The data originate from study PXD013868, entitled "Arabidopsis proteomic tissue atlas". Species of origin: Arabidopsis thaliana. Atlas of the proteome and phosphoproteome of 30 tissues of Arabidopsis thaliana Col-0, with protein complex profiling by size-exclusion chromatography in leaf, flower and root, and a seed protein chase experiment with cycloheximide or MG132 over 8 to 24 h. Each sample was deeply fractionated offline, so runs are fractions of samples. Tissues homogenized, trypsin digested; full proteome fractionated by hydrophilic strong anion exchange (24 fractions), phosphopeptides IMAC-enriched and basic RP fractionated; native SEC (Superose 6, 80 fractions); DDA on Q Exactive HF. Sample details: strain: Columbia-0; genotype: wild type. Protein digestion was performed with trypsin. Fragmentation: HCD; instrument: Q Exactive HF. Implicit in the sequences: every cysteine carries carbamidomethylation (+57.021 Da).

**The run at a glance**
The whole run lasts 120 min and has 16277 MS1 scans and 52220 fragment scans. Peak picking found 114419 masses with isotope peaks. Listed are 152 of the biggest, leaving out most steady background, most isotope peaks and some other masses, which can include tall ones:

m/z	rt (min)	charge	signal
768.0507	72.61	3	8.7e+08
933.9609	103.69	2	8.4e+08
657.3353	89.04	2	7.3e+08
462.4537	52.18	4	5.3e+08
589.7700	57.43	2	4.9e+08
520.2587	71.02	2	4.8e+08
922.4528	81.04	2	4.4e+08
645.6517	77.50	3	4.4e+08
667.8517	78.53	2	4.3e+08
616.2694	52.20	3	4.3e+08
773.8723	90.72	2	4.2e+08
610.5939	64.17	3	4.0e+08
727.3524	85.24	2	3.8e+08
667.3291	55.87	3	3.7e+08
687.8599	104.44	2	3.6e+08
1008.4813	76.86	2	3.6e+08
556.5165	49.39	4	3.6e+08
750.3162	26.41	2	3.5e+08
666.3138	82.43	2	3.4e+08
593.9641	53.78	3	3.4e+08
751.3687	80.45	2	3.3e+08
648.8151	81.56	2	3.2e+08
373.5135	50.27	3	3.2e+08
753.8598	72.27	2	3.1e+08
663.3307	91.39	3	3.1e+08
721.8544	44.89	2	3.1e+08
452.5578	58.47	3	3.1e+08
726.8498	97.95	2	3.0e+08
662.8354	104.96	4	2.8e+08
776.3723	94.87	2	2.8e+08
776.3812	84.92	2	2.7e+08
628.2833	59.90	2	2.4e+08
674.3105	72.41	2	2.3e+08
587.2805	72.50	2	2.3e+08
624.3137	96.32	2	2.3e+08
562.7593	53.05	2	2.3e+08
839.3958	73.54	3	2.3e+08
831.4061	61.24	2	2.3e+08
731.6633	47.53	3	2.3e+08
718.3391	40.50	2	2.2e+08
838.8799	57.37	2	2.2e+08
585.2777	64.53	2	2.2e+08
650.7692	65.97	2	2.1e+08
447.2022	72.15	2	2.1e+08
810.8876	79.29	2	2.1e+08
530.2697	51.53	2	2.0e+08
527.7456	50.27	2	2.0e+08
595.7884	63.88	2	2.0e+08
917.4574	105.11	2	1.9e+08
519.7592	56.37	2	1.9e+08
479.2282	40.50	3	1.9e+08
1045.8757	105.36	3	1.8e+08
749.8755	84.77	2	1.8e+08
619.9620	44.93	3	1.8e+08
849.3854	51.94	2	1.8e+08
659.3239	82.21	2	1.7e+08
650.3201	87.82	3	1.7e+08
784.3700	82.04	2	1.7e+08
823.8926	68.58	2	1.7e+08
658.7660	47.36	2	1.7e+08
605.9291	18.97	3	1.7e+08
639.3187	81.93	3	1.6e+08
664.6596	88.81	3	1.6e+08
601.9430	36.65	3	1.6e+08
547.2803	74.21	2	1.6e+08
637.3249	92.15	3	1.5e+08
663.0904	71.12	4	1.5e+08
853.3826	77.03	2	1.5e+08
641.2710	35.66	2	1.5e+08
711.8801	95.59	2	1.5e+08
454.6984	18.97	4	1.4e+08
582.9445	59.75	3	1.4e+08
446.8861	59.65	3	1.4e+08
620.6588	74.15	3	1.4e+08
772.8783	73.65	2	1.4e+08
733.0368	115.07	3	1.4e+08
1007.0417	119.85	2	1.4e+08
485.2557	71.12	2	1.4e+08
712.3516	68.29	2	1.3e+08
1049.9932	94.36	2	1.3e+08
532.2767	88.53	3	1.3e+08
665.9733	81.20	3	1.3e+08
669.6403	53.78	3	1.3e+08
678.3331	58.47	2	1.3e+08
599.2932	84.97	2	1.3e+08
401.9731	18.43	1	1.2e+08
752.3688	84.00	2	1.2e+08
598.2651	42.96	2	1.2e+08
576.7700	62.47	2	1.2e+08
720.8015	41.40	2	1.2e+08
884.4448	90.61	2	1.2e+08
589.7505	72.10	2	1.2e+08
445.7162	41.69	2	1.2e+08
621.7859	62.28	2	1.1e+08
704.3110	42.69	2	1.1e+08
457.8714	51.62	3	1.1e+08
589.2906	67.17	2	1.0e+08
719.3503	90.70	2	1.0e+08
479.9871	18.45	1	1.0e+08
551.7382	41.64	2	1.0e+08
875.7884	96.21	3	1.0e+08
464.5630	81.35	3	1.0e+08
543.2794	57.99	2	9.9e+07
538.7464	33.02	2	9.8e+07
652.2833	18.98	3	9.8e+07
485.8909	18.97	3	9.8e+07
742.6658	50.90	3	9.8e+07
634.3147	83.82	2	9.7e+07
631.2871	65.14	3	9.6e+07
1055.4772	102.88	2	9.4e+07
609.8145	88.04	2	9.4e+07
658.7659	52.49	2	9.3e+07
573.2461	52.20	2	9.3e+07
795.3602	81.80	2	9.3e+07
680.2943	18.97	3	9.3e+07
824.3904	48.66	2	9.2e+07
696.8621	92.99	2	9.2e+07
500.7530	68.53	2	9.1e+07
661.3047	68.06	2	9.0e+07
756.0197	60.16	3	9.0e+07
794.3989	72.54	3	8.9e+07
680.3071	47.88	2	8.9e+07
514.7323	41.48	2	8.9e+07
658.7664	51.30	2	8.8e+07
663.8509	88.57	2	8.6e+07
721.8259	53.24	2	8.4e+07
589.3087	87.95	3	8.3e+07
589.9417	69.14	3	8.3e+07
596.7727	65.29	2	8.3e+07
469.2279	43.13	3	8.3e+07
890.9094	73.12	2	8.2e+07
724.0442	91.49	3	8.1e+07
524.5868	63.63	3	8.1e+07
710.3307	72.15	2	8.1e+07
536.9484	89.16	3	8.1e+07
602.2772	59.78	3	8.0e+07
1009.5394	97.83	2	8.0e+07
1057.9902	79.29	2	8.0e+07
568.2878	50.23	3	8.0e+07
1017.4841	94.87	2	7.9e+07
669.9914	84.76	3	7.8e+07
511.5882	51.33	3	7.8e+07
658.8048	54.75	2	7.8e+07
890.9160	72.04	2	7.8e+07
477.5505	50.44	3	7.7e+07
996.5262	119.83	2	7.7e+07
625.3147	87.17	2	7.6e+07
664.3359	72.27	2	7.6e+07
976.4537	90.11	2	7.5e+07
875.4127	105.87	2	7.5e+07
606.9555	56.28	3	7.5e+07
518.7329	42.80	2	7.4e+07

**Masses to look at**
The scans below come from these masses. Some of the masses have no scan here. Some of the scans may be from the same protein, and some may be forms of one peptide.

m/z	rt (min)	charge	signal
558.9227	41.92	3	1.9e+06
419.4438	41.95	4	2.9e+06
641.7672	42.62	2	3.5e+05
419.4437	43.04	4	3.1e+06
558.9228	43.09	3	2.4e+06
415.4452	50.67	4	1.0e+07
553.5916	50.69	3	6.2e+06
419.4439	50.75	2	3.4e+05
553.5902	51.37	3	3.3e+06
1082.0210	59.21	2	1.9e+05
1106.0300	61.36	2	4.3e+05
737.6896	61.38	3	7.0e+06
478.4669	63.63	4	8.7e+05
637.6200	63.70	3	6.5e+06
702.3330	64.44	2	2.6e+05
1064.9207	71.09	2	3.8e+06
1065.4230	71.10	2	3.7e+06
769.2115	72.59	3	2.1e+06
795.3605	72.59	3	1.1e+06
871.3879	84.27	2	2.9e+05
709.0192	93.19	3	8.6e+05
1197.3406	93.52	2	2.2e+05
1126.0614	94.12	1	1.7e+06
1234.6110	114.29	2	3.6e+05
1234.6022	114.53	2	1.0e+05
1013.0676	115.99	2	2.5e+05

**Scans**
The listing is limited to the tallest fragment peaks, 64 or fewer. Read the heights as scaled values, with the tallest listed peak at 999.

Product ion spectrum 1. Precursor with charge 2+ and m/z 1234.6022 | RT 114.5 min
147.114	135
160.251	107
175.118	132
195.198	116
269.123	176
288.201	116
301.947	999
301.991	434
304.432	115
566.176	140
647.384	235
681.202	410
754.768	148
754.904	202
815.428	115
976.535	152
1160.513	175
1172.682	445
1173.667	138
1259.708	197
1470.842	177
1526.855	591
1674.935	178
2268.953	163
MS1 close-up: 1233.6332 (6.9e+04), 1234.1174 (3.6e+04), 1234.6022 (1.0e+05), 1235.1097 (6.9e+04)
Matched peaks: 175.12 = y1; 288.20 = y2; 647.38 = y5; 976.54 = y8; 1172.68 = y10; 1259.71 = y11; 1526.86 = y14; 566.18 = b5; 681.20 = b6
Assignment: M(ox)SEDSDIFGPISPVLSEPYVLR with an M+1 precursor
Confidence in the match: 90%

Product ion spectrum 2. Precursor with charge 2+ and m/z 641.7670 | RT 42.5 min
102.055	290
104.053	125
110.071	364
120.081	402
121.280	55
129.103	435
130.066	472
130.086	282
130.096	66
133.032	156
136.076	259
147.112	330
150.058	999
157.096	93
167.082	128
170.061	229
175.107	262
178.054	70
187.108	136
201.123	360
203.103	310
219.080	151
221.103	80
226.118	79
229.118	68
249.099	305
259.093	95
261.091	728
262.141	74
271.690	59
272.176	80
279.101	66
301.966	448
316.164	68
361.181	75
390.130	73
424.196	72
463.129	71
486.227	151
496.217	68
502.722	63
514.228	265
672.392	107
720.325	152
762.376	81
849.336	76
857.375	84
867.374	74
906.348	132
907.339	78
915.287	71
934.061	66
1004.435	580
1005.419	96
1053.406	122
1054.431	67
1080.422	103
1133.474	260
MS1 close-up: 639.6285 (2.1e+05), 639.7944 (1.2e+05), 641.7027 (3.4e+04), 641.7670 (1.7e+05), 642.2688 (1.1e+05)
Matched peaks: 150.06 = y1; 279.10 = y2; 1080.42 = y9; 203.10 = b2; 514.23 = b5; 1004.44 = b9; 502.72 = b9(2+); 1133.47 = b10; 261.09 = y2-18; 390.13 = y3-18; 496.22 = b5-18; 857.38 = b8-18; 175.11 = a2; 262.14 = a3; 486.23 = a5; 259.09 = internal EE; 102.06 = Imm-E; 104.05 = Imm-M; 110.07 = Imm-H; 136.08 = Imm-Y
Assignment: TTSSHPTYEEM
Confidence in the match: 99%

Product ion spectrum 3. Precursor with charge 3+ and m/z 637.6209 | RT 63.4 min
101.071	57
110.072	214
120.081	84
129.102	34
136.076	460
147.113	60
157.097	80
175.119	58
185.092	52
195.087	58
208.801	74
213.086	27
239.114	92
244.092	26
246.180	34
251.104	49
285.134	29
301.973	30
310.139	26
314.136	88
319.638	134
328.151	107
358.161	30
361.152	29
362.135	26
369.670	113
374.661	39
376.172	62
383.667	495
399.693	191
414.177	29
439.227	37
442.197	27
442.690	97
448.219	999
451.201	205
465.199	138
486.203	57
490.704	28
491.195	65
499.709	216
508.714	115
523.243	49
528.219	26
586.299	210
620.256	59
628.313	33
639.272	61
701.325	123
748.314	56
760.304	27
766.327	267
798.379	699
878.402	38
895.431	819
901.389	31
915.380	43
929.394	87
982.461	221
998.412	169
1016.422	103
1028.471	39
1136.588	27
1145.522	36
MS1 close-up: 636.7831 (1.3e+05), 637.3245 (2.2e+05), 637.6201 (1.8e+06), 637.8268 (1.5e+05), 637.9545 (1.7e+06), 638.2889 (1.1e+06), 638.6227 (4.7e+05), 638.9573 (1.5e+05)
Matched peaks: 175.12 = y1; 439.23 = y3; 586.30 = y4; 701.33 = y5; 798.38 = y6; 399.69 = y6(2+); 895.43 = y7; 448.22 = y7(2+); 982.46 = y8; 1145.52 = y9; 239.11 = b2; 376.17 = b3; 523.24 = b4; 319.64 = b5(2+); 766.33 = b6; 383.67 = b6(2+); 929.39 = b7; 465.20 = b7(2+); 1016.42 = b8; 508.71 = b8(2+); 878.40 = y7-17; 358.16 = b3-18; 620.26 = b5-18; 748.31 = b6-18; 374.66 = b6-18(2+); 998.41 = b8-18; 499.71 = b8-18(2+); 901.39 = a7; 157.10 = internal SP-28; 185.09 = internal SP; 213.09 = internal PD; 244.09 = internal DQ; 251.10 = internal YS; 285.13 = internal HF; 310.14 = internal PPD; 528.22 = internal HFDQ; 101.07 = Imm-Q; 110.07 = Imm-H; 120.08 = Imm-F; 136.08 = Imm-Y
Assignment: HTHFDQYSPPDFYTR
Confidence in the match: 99%

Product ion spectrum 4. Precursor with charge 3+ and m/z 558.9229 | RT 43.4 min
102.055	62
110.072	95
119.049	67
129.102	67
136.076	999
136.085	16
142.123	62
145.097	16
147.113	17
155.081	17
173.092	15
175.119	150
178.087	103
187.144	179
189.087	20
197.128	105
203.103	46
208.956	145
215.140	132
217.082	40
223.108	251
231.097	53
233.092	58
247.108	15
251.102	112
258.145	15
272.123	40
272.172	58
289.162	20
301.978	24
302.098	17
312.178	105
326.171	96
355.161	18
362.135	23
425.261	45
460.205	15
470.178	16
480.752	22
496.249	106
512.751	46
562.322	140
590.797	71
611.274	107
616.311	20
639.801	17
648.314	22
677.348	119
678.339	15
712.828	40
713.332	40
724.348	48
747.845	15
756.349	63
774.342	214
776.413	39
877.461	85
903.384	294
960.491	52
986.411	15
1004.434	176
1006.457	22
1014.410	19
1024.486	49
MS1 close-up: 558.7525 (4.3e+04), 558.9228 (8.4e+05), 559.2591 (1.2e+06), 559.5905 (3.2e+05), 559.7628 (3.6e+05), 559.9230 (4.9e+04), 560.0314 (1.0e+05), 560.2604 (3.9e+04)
Matched peaks: 175.12 = y1; 312.18 = y2; 425.26 = y3; 562.32 = y4; 677.35 = y5; 776.41 = y6; 877.46 = y7; 1024.49 = y8; 512.75 = y8(2+); 590.80 = y10(2+); 648.31 = y11(2+); 712.83 = y12(2+); 756.35 = y13(2+); 251.10 = b2; 480.75 = y8-64(2+); 616.31 = y11-64(2+); 639.80 = y11-17(2+); 724.35 = y13-64(2+); 747.85 = y13-17(2+); 233.09 = b2-18; 362.14 = b3-18; 223.11 = a2; 189.09 = internal SE-28; 217.08 = internal SE; 247.11 = internal VM(ox); 272.12 = internal N(deam)GV; 302.10 = internal EN(deam)G; 102.06 = Imm-E; 110.07 = Imm-H; 136.08 = Imm-Y; 713.33 = y12(2+) isotope
Assignment: YSEN(deam)GVM(ox)TVDHLHR
Confidence in the match: 99%

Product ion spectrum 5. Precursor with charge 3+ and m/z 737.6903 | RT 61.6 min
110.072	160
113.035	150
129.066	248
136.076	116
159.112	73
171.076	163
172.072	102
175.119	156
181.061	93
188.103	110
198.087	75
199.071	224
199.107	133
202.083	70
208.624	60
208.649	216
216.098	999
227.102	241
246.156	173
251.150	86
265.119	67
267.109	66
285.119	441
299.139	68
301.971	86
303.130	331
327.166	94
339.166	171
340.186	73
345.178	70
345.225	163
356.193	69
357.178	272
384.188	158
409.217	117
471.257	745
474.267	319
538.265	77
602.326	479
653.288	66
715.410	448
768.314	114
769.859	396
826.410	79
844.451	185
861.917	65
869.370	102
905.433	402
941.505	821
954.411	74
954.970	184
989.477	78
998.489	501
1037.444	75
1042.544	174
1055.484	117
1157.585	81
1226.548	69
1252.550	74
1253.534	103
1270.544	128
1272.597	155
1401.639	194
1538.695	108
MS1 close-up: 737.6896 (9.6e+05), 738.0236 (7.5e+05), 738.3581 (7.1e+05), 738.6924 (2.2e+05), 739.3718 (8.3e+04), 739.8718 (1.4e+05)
Matched peaks: 175.12 = y1; 246.16 = y2; 345.23 = y3; 474.27 = y4; 602.33 = y5; 715.41 = y6; 844.45 = y7; 941.51 = y8; 471.26 = y8(2+); 1042.54 = y9; 1157.59 = y10; 1272.60 = y11; 1401.64 = y12; 1538.70 = y13; 769.86 = y13(2+); 861.92 = y15(2+); 905.43 = y16(2+); 954.97 = y17(2+); 998.49 = y18(2+); 216.10 = b2; 303.13 = b3; 1270.54 = b12; 989.48 = y18-18(2+); 198.09 = b2-18; 199.07 = b2-17; 285.12 = b3-18; 384.19 = b4-18; 1037.44 = b10-17; 1252.55 = b12-18; 1253.53 = b12-17; 188.10 = a2; 199.11 = internal TP; 202.08 = internal NS; 227.10 = internal PE; 251.15 = internal IH; 267.11 = internal HE; 339.17 = internal QEV-18; 340.19 = internal PEL; 345.18 = internal SVSA; 357.18 = internal QEV; 409.22 = internal SAIH; 110.07 = Imm-H
Assignment: TNSVSAIHEDDTPELQEVAR
Confidence in the match: 99%

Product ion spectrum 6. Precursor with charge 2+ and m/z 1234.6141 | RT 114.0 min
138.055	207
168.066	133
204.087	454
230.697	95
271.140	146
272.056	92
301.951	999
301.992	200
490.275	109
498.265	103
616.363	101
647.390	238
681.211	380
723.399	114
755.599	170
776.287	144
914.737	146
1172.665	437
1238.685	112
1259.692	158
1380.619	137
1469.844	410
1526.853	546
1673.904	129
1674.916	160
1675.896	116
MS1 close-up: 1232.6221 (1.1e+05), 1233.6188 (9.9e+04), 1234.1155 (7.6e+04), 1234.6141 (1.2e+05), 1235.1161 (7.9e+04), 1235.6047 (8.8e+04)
Matched peaks: 647.39 = y5; 1172.67 = y10; 1259.69 = y11; 1469.84 = y13; 1526.85 = y14; 1673.90 = y15; 681.21 = b6; 776.29 = b7-18; 1674.92 = y15 isotope
Assignment: M(ox)SEDSDIFGPISPVLSEPYVLR with an M+1 precursor
Confidence in the match: 90%

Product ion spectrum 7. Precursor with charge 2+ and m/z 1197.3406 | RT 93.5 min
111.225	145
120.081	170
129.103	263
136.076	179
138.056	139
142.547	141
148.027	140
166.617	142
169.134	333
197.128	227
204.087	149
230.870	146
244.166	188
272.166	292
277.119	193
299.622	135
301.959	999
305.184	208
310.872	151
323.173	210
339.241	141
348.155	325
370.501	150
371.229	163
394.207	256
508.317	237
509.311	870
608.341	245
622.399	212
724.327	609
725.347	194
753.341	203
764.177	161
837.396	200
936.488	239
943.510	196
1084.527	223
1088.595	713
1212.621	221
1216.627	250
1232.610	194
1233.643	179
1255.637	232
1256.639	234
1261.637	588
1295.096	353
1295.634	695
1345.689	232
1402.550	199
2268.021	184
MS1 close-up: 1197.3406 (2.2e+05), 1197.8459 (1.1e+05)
Matched peaks: none made
Assignment: unassigned

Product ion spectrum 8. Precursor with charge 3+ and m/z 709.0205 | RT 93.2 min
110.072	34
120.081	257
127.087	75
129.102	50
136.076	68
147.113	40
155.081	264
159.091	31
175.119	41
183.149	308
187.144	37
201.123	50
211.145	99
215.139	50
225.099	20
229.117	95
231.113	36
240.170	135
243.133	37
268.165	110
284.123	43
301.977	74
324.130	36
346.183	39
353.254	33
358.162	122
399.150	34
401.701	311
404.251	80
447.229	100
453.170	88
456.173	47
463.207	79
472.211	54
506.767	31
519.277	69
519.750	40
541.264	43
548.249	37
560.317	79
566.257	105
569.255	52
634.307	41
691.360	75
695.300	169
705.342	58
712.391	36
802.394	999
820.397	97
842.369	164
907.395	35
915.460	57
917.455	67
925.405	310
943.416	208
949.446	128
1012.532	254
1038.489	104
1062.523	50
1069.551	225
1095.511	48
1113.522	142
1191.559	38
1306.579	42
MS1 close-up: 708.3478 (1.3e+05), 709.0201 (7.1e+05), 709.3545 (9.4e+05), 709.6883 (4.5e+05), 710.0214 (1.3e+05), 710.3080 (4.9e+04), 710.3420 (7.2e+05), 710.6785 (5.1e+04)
Matched peaks: 147.11 = y1; 404.25 = y4; 519.28 = y5; 634.31 = y6; 705.34 = y7; 802.39 = y8; 401.70 = y8(2+); 1012.53 = y10; 506.77 = y10(2+); 1069.55 = y11; 324.13 = b3; 453.17 = b4; 566.26 = b5; 695.30 = b6; 842.37 = b7; 943.42 = b8; 472.21 = b8(2+); 1113.52 = b10; 129.10 = y1-18; 548.25 = b5-18; 925.41 = b8-18; 463.21 = b8-18(2+); 1038.49 = b9-18; 519.75 = b9-18(2+); 1095.51 = b10-18; 225.10 = a2; 127.09 = internal GP-28; 155.08 = internal GP; 183.15 = internal PI-28; 187.14 = internal TI-28; 201.12 = internal IS; 211.15 = internal PI; 215.14 = internal TI; 243.13 = internal EI; 268.17 = internal IGP; 284.12 = internal PAD; 399.15 = internal PADD; 456.17 = internal PADDG; 569.26 = internal PADDGI; 110.07 = Imm-H; 120.08 = Imm-F
Assignment: N(deam)HAEIEFTIGPIPADDGISK
Confidence in the match: 98%

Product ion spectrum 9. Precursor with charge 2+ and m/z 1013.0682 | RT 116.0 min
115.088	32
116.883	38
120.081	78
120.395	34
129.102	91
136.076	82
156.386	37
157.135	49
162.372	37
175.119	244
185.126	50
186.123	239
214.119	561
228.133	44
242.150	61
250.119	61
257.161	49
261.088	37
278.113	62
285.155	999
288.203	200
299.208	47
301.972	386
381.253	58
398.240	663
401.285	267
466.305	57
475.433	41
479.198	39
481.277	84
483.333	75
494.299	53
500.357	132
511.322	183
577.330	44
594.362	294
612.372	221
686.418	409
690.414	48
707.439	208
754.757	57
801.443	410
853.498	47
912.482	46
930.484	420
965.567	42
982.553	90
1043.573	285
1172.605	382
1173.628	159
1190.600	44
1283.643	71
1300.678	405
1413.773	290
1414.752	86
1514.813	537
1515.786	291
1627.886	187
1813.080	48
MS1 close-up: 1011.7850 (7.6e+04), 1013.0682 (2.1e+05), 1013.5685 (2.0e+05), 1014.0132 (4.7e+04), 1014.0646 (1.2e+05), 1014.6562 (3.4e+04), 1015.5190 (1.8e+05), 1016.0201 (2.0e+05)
Matched peaks: 175.12 = y1; 288.20 = y2; 401.29 = y3; 500.36 = y4; 686.42 = y6; 801.44 = y7; 930.48 = y8; 1043.57 = y9; 1172.61 = y10; 1300.68 = y11; 1413.77 = y12; 1514.81 = y13; 1627.89 = y14; 214.12 = b2; 285.16 = b3; 398.24 = b4; 511.32 = b5; 612.37 = b6; 982.55 = b9; 483.33 = y4-17; 912.48 = y8-18; 1283.64 = y11-17; 494.30 = b5-17; 594.36 = b6-18; 707.44 = b7-18; 186.12 = a2; 257.16 = a3; 157.14 = internal AL-28; 185.13 = internal AL; 242.15 = internal LQ
Assignment: NVALLTLQELEN(deam)GEVLLR
Confidence in the match: 99%

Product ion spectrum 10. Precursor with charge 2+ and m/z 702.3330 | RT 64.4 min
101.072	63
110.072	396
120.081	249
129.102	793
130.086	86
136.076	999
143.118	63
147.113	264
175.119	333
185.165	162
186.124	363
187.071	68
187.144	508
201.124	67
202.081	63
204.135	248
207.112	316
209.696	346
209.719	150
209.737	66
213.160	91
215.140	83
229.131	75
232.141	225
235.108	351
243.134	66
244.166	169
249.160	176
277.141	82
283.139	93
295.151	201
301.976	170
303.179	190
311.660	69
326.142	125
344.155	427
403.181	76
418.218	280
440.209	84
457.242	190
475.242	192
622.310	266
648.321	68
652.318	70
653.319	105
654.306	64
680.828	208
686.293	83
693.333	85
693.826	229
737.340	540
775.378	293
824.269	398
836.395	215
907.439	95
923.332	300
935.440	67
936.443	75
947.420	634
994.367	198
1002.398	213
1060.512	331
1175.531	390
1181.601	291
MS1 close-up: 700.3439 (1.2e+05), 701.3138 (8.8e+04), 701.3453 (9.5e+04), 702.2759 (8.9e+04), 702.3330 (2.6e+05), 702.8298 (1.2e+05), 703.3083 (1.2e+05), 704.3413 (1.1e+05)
Matched peaks: 175.12 = y1; 232.14 = y2; 418.22 = y3; 775.38 = y6; 947.42 = y8; 1060.51 = y9; 1175.53 = y10; 652.32 = y11(2+); 229.13 = b2; 344.16 = b3; 457.24 = b4; 326.14 = b3-18; 440.21 = b4-17; 693.33 = parent-18(2+); 693.83 = parent-17(2+)
Assignment: (carb)-GKDLGDEEVWGR
Confidence in the match: 80%
Other candidates: another sequence or form, 20%

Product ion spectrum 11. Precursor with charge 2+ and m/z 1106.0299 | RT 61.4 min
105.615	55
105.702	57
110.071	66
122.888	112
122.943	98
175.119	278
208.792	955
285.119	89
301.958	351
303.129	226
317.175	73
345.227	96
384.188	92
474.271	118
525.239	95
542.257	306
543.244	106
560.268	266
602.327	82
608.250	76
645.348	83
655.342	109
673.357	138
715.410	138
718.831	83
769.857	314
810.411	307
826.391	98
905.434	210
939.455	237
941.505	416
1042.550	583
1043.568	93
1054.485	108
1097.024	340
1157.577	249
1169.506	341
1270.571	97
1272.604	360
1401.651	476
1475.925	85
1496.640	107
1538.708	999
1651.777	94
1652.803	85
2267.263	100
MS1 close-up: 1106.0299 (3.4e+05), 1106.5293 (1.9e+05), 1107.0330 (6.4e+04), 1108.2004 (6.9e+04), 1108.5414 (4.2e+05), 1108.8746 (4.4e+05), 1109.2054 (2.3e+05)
The same neutral mass as scan 5, at another charge and at about the same time. Recurring here: that scan's y8, y9, y10, y11, y12, y13, y13(2+) and y16(2+).
Matched peaks: 175.12 = y1; 345.23 = y3; 474.27 = y4; 602.33 = y5; 715.41 = y6; 941.51 = y8; 1042.55 = y9; 1157.58 = y10; 1272.60 = y11; 1401.65 = y12; 1538.71 = y13; 769.86 = y13(2+); 1651.78 = y14; 826.39 = y14(2+); 905.43 = y16(2+); 303.13 = b3; 560.27 = b6; 673.36 = b7; 810.41 = b8; 939.46 = b9; 1054.49 = b10; 1169.51 = b11; 1270.57 = b12; 1496.64 = b14; 285.12 = b3-18; 384.19 = b4-18; 542.26 = b6-18; 543.24 = b6-17; 655.34 = b7-18; 1097.02 = parent-18(2+); 110.07 = Imm-H
Assignment: TNSVSAIHEDDTPELQEVAR
Confidence in the match: 99%

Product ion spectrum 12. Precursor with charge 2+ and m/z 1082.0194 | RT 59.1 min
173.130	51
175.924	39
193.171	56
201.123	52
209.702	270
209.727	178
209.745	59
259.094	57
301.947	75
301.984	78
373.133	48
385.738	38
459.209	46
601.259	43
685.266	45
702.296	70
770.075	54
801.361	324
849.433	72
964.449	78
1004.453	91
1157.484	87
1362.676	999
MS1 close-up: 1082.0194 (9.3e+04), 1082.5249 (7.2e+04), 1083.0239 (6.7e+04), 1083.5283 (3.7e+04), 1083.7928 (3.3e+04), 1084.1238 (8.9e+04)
Matched peaks: 849.43 = y9; 964.45 = y10; 1362.68 = y14; 201.12 = b2; 459.21 = b4; 702.30 = b6; 801.36 = b7; 685.27 = b6-17; 173.13 = a2; 259.09 = internal EE; 373.13 = internal EEN
Assignment: SIEEENVPTTVDSGAADTTVK
Confidence in the match: 90%

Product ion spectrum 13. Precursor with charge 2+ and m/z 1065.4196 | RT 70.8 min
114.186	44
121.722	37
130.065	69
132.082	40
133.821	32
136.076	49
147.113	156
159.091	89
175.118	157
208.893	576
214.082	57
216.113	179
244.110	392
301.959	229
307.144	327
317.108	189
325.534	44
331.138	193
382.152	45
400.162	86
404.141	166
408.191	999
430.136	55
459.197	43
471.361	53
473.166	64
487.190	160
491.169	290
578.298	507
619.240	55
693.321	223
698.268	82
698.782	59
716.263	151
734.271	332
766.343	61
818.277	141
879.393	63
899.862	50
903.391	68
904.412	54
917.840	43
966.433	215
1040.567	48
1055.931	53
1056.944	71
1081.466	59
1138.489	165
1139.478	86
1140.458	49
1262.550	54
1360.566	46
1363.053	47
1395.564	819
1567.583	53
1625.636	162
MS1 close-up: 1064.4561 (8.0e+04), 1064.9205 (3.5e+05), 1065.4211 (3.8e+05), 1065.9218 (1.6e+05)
Matched peaks: 147.11 = y1; 307.14 = y2; 408.19 = y3; 578.30 = y5; 693.32 = y6; 879.39 = y7; 966.43 = y8; 1081.47 = y9; 1138.49 = y10; 1395.56 = y12; 899.86 = y17(2+); 244.11 = b2; 331.14 = b3; 619.24 = b7; 734.27 = b8; 400.16 = b4-18; 487.19 = b5-18; 716.26 = b8-18; 216.11 = a2; 1055.93 = parent-18(2+); 317.11 = internal SGGD; 430.14 = internal GDPC; 159.09 = Imm-W
Assignment: GWSSSGGDPCGDSWDGITCK with an M+1 precursor
Confidence in the match: 99%

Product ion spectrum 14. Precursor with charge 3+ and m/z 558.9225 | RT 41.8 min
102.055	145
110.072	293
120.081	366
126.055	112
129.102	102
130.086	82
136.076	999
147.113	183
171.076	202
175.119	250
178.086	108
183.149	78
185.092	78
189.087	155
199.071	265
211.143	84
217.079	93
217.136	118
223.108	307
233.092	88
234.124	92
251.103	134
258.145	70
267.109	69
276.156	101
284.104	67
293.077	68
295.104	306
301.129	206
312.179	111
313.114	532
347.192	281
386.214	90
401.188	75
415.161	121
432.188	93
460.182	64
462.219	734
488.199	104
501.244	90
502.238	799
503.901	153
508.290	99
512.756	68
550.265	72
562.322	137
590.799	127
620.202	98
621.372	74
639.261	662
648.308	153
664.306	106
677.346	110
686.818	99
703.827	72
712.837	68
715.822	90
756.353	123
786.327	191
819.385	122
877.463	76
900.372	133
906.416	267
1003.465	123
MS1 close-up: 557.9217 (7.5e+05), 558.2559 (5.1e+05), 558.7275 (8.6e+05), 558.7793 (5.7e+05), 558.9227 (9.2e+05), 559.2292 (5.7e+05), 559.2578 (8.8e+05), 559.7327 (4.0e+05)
The same precursor as scan 4, but 2 min earlier. Recurring here: scan 4's y4, y5, y7, y8(2+), y10(2+), y11(2+), y12(2+) and y13(2+).
Matched peaks: 175.12 = y1; 312.18 = y2; 562.32 = y4; 677.35 = y5; 877.46 = y7; 512.76 = y8(2+); 590.80 = y10(2+); 648.31 = y11(2+); 712.84 = y12(2+); 756.35 = y13(2+); 251.10 = b2; 703.83 = y12-18(2+); 233.09 = b2-18; 223.11 = a2; 102.06 = Imm-E; 110.07 = Imm-H; 136.08 = Imm-Y
Assignment: YSEN(deam)GVM(ox)TVDHLHR
Confidence in the match: 99%

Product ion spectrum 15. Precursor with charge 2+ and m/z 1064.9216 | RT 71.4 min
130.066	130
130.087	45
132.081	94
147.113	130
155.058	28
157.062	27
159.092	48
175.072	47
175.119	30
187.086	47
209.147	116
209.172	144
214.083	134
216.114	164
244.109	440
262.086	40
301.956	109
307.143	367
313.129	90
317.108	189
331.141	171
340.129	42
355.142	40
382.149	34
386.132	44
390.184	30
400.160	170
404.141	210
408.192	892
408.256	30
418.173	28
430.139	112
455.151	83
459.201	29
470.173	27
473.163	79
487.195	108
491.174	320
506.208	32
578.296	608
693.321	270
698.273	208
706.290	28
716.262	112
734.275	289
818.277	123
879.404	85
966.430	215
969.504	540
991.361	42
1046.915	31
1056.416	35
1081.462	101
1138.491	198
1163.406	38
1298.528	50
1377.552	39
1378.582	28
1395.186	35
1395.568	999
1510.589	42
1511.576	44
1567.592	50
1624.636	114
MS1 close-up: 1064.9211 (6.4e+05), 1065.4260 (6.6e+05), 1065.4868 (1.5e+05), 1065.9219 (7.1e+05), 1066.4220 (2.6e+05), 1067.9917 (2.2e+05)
Matched peaks: 147.11 = y1; 307.14 = y2; 408.19 = y3; 578.30 = y5; 693.32 = y6; 879.40 = y7; 966.43 = y8; 1081.46 = y9; 1138.49 = y10; 1395.57 = y12; 1510.59 = y13; 1624.64 = y15; 244.11 = b2; 331.14 = b3; 418.17 = b4; 734.28 = b8; 991.36 = b10; 1163.41 = b12; 130.09 = y1-17; 390.18 = y3-18; 1377.55 = y12-18; 313.13 = b3-18; 400.16 = b4-18; 487.20 = b5-18; 716.26 = b8-18; 216.11 = a2; 1056.42 = parent-17(2+); 157.06 = internal SS-18; 175.07 = internal SS; 262.09 = internal TC; 317.11 = internal SGGD; 430.14 = internal GDPC; 159.09 = Imm-W
Assignment: GWSSSGGDPCGDSWDGITCK
Confidence in the match: 99%

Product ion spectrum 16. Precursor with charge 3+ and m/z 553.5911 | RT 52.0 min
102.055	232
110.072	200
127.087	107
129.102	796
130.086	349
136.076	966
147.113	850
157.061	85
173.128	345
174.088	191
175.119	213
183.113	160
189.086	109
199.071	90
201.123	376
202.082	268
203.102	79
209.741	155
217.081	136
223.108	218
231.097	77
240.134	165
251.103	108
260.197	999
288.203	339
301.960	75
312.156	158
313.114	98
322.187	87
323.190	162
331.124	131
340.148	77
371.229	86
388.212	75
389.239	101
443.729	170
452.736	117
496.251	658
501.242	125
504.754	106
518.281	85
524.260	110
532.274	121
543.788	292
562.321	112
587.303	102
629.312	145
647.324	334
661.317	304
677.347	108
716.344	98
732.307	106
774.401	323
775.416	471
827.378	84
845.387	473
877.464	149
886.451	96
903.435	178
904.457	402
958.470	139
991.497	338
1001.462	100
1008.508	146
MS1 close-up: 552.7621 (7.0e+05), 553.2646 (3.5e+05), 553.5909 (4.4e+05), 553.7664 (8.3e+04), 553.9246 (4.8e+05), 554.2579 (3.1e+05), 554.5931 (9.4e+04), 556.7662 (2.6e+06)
Against scan 14, this peptide measures about 15.99 Da lighter. Recurring here: scan 14's b2, y1, y4, y5 and y7. Moved by the same mass, divided by the ion's charge: that scan's y8(2+) to 504.75.
Matched peaks: 175.12 = y1; 562.32 = y4; 677.35 = y5; 877.46 = y7; 1008.51 = y8; 504.75 = y8(2+); 251.10 = b2; 223.11 = a2; 388.21 = internal HLH; 102.06 = Imm-E; 110.07 = Imm-H; 136.08 = Imm-Y
Assignment: YSEN(deam)GVMTVDHLHR
Confidence in the match: 65%
Other candidates: another sequence or form, 35%

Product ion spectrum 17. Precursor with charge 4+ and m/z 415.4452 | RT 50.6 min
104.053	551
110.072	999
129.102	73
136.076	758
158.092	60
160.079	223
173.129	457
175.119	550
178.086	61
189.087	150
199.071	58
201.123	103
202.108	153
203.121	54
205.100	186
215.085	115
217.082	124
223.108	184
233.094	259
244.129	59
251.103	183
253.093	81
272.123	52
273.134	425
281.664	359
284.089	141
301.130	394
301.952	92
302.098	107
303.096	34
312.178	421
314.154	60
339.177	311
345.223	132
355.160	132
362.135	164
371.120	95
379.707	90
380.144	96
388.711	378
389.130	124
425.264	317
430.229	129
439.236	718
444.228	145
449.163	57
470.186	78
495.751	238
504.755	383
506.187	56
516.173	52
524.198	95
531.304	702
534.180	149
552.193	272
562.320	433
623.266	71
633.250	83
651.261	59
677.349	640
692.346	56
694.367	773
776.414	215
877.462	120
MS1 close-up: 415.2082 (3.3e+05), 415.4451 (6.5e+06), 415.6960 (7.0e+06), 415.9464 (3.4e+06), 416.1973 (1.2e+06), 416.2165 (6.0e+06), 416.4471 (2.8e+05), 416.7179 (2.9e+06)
Compared with scan 14, the neutral mass is about 15.99 Da lighter. The peaks in common include that scan's b2, y1, y2, y4, y5 and y7. Shifted by that mass, divided by the ion's charge: scan 14's y8(2+) to 504.76.
Matched peaks: 175.12 = y1; 312.18 = y2; 425.26 = y3; 562.32 = y4; 281.66 = y4(2+); 677.35 = y5; 339.18 = y5(2+); 776.41 = y6; 388.71 = y6(2+); 877.46 = y7; 439.24 = y7(2+); 504.76 = y8(2+); 251.10 = b2; 380.14 = b3; 552.19 = b5; 651.26 = b6; 158.09 = y1-17; 379.71 = y6-18(2+); 430.23 = y7-18(2+); 495.75 = y8-18(2+); 233.09 = b2-18; 362.14 = b3-18; 534.18 = b5-18; 633.25 = b6-18; 223.11 = a2; 524.20 = a5; 623.27 = a6; 173.13 = internal TV-28; 189.09 = internal SE-28; 199.07 = internal SE-18; 201.12 = internal TV; 217.08 = internal SE; 253.09 = internal DH; 272.12 = internal N(deam)GV; 284.09 = internal EN(deam)G-18; 302.10 = internal EN(deam)G; 389.13 = internal SEN(deam)G; 104.05 = Imm-M; 110.07 = Imm-H; 136.08 = Imm-Y
Assignment: YSEN(deam)GVMTVDHLHR
Confidence in the match: 95%

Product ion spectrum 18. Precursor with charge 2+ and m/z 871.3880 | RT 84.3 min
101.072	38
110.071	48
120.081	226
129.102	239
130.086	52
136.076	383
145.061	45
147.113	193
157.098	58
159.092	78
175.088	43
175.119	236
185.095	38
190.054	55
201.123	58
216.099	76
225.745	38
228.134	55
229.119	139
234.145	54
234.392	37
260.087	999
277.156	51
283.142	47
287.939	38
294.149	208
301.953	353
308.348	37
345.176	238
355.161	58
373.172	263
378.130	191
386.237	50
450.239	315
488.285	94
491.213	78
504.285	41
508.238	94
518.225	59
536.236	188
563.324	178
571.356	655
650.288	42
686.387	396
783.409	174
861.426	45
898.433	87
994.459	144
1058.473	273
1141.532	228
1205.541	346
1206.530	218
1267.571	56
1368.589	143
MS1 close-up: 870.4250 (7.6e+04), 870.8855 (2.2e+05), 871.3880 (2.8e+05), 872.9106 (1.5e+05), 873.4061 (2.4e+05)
Matched peaks: 147.11 = y1; 294.15 = y2; 450.24 = y4; 563.32 = y5; 783.41 = y7; 898.43 = y8; 1058.47 = y9; 1205.54 = y10; 1368.59 = y11; 145.06 = b2; 260.09 = b3; 373.17 = b4; 536.24 = b5; 129.10 = y1-18; 130.09 = y1-17; 386.24 = y4-64; 1141.53 = y10-64; 355.16 = b4-18; 518.23 = b5-18; 345.18 = a4; 508.24 = a5; 157.10 = internal GV; 201.12 = internal DL-28; 229.12 = internal DL; 277.16 = internal LY; 120.08 = Imm-F; 136.08 = Imm-Y
Assignment: SGDLYFCDGYLGVM(ox)K with an M+1 precursor
Confidence in the match: 99%

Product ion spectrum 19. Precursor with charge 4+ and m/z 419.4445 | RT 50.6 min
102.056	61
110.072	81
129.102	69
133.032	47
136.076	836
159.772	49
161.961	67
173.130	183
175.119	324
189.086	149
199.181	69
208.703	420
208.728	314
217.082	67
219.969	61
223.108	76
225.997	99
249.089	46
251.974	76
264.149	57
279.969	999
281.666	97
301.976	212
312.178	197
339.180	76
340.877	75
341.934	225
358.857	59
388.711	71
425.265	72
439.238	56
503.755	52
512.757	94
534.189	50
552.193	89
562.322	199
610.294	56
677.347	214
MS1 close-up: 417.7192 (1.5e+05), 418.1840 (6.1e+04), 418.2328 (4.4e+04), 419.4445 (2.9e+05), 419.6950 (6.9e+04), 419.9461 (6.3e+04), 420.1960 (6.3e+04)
Same neutral mass as scan 4, at another charge, but 7 min later. Recurring here: that scan's y1, y2, y3, y4, y5 and y8(2+).
Matched peaks: 175.12 = y1; 312.18 = y2; 425.27 = y3; 562.32 = y4; 281.67 = y4(2+); 677.35 = y5; 339.18 = y5(2+); 388.71 = y6(2+); 439.24 = y7(2+); 512.76 = y8(2+); 552.19 = b5; 503.76 = y8-18(2+); 534.19 = b5-18; 223.11 = a2; 189.09 = internal SE-28; 217.08 = internal SE; 249.09 = internal M(ox)T; 102.06 = Imm-E; 110.07 = Imm-H; 136.08 = Imm-Y
Assignment: YSEN(deam)GVM(ox)TVDHLHR
Confidence in the match: 90%

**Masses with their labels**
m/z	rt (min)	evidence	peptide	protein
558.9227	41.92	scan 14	YSEN(deam)GVM(ox)TVDHLHR	PLC2
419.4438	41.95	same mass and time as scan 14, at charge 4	YSEN(deam)GVM(ox)TVDHLHR	PLC2
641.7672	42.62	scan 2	TTSSHPTYEEM	At2g30620
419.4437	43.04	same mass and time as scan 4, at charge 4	YSEN(deam)GVM(ox)TVDHLHR	PLC2
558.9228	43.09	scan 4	YSEN(deam)GVM(ox)TVDHLHR	PLC2
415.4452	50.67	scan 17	YSEN(deam)GVMTVDHLHR	PLC2
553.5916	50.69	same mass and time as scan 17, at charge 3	YSEN(deam)GVMTVDHLHR	PLC2
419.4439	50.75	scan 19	YSEN(deam)GVM(ox)TVDHLHR	PLC2
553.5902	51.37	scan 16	YSEN(deam)GVMTVDHLHR (uncertain)	PLC2, if the peptide is right
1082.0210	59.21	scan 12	SIEEENVPTTVDSGAADTTVK	At2g30620
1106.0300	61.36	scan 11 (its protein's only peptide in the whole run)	TNSVSAIHEDDTPELQEVAR	HXK3 (rests on one peptide)
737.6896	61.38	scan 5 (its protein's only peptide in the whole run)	TNSVSAIHEDDTPELQEVAR	HXK3 (rests on one peptide)
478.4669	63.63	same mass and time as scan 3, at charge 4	HTHFDQYSPPDFYTR	PLC2
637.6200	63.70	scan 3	HTHFDQYSPPDFYTR	PLC2
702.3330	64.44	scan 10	(carb)-GKDLGDEEVWGR (uncertain)	PLC2, if the peptide is right
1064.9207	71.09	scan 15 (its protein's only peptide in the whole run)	GWSSSGGDPCGDSWDGITCK	SRF4 (rests on one peptide)
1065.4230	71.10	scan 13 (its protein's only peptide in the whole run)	GWSSSGGDPCGDSWDGITCK with an M+1 precursor	SRF4 (rests on one peptide)
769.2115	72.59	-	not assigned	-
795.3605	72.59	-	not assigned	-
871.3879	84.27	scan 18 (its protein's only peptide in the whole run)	SGDLYFCDGYLGVM(ox)K with an M+1 precursor	SSL1 (rests on one peptide)
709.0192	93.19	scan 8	N(deam)HAEIEFTIGPIPADDGISK	At3g26720
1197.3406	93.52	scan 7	not assigned	-
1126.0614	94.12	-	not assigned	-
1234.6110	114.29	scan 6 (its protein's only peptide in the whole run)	M(ox)SEDSDIFGPISPVLSEPYVLR with an M+1 precursor	HXK3 (rests on one peptide)
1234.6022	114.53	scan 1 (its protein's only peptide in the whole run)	M(ox)SEDSDIFGPISPVLSEPYVLR with an M+1 precursor	HXK3 (rests on one peptide)
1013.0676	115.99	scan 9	NVALLTLQELEN(deam)GEVLLR	At3g26720

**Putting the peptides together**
- Scans 1, 5, 6 and 11: 2 peptides of Hexokinase-3 (HXK3, Q9LPS1). These scans cover residues 333-374 of its 498 residues.
- Scans 2 and 12: 2 peptides of Histone H1.2 (At2g30620, P26569). These scans cover residues 2-22 and 58-68 of its 273 residues.
- Scans 3, 4, 14, 17 and 19: 2 peptides of Phosphoinositide phospholipase C 2 (PLC2, Q39033). These scans cover residues 34-47 and 470-484 of its 581 residues. Scans 10 and 16 may belong here too.
- Scans 8 and 9: 2 peptides of Alpha-mannosidase At3g26720 (At3g26720, P94078). These scans cover residues 698-717 and 895-912 of its 1019 residues.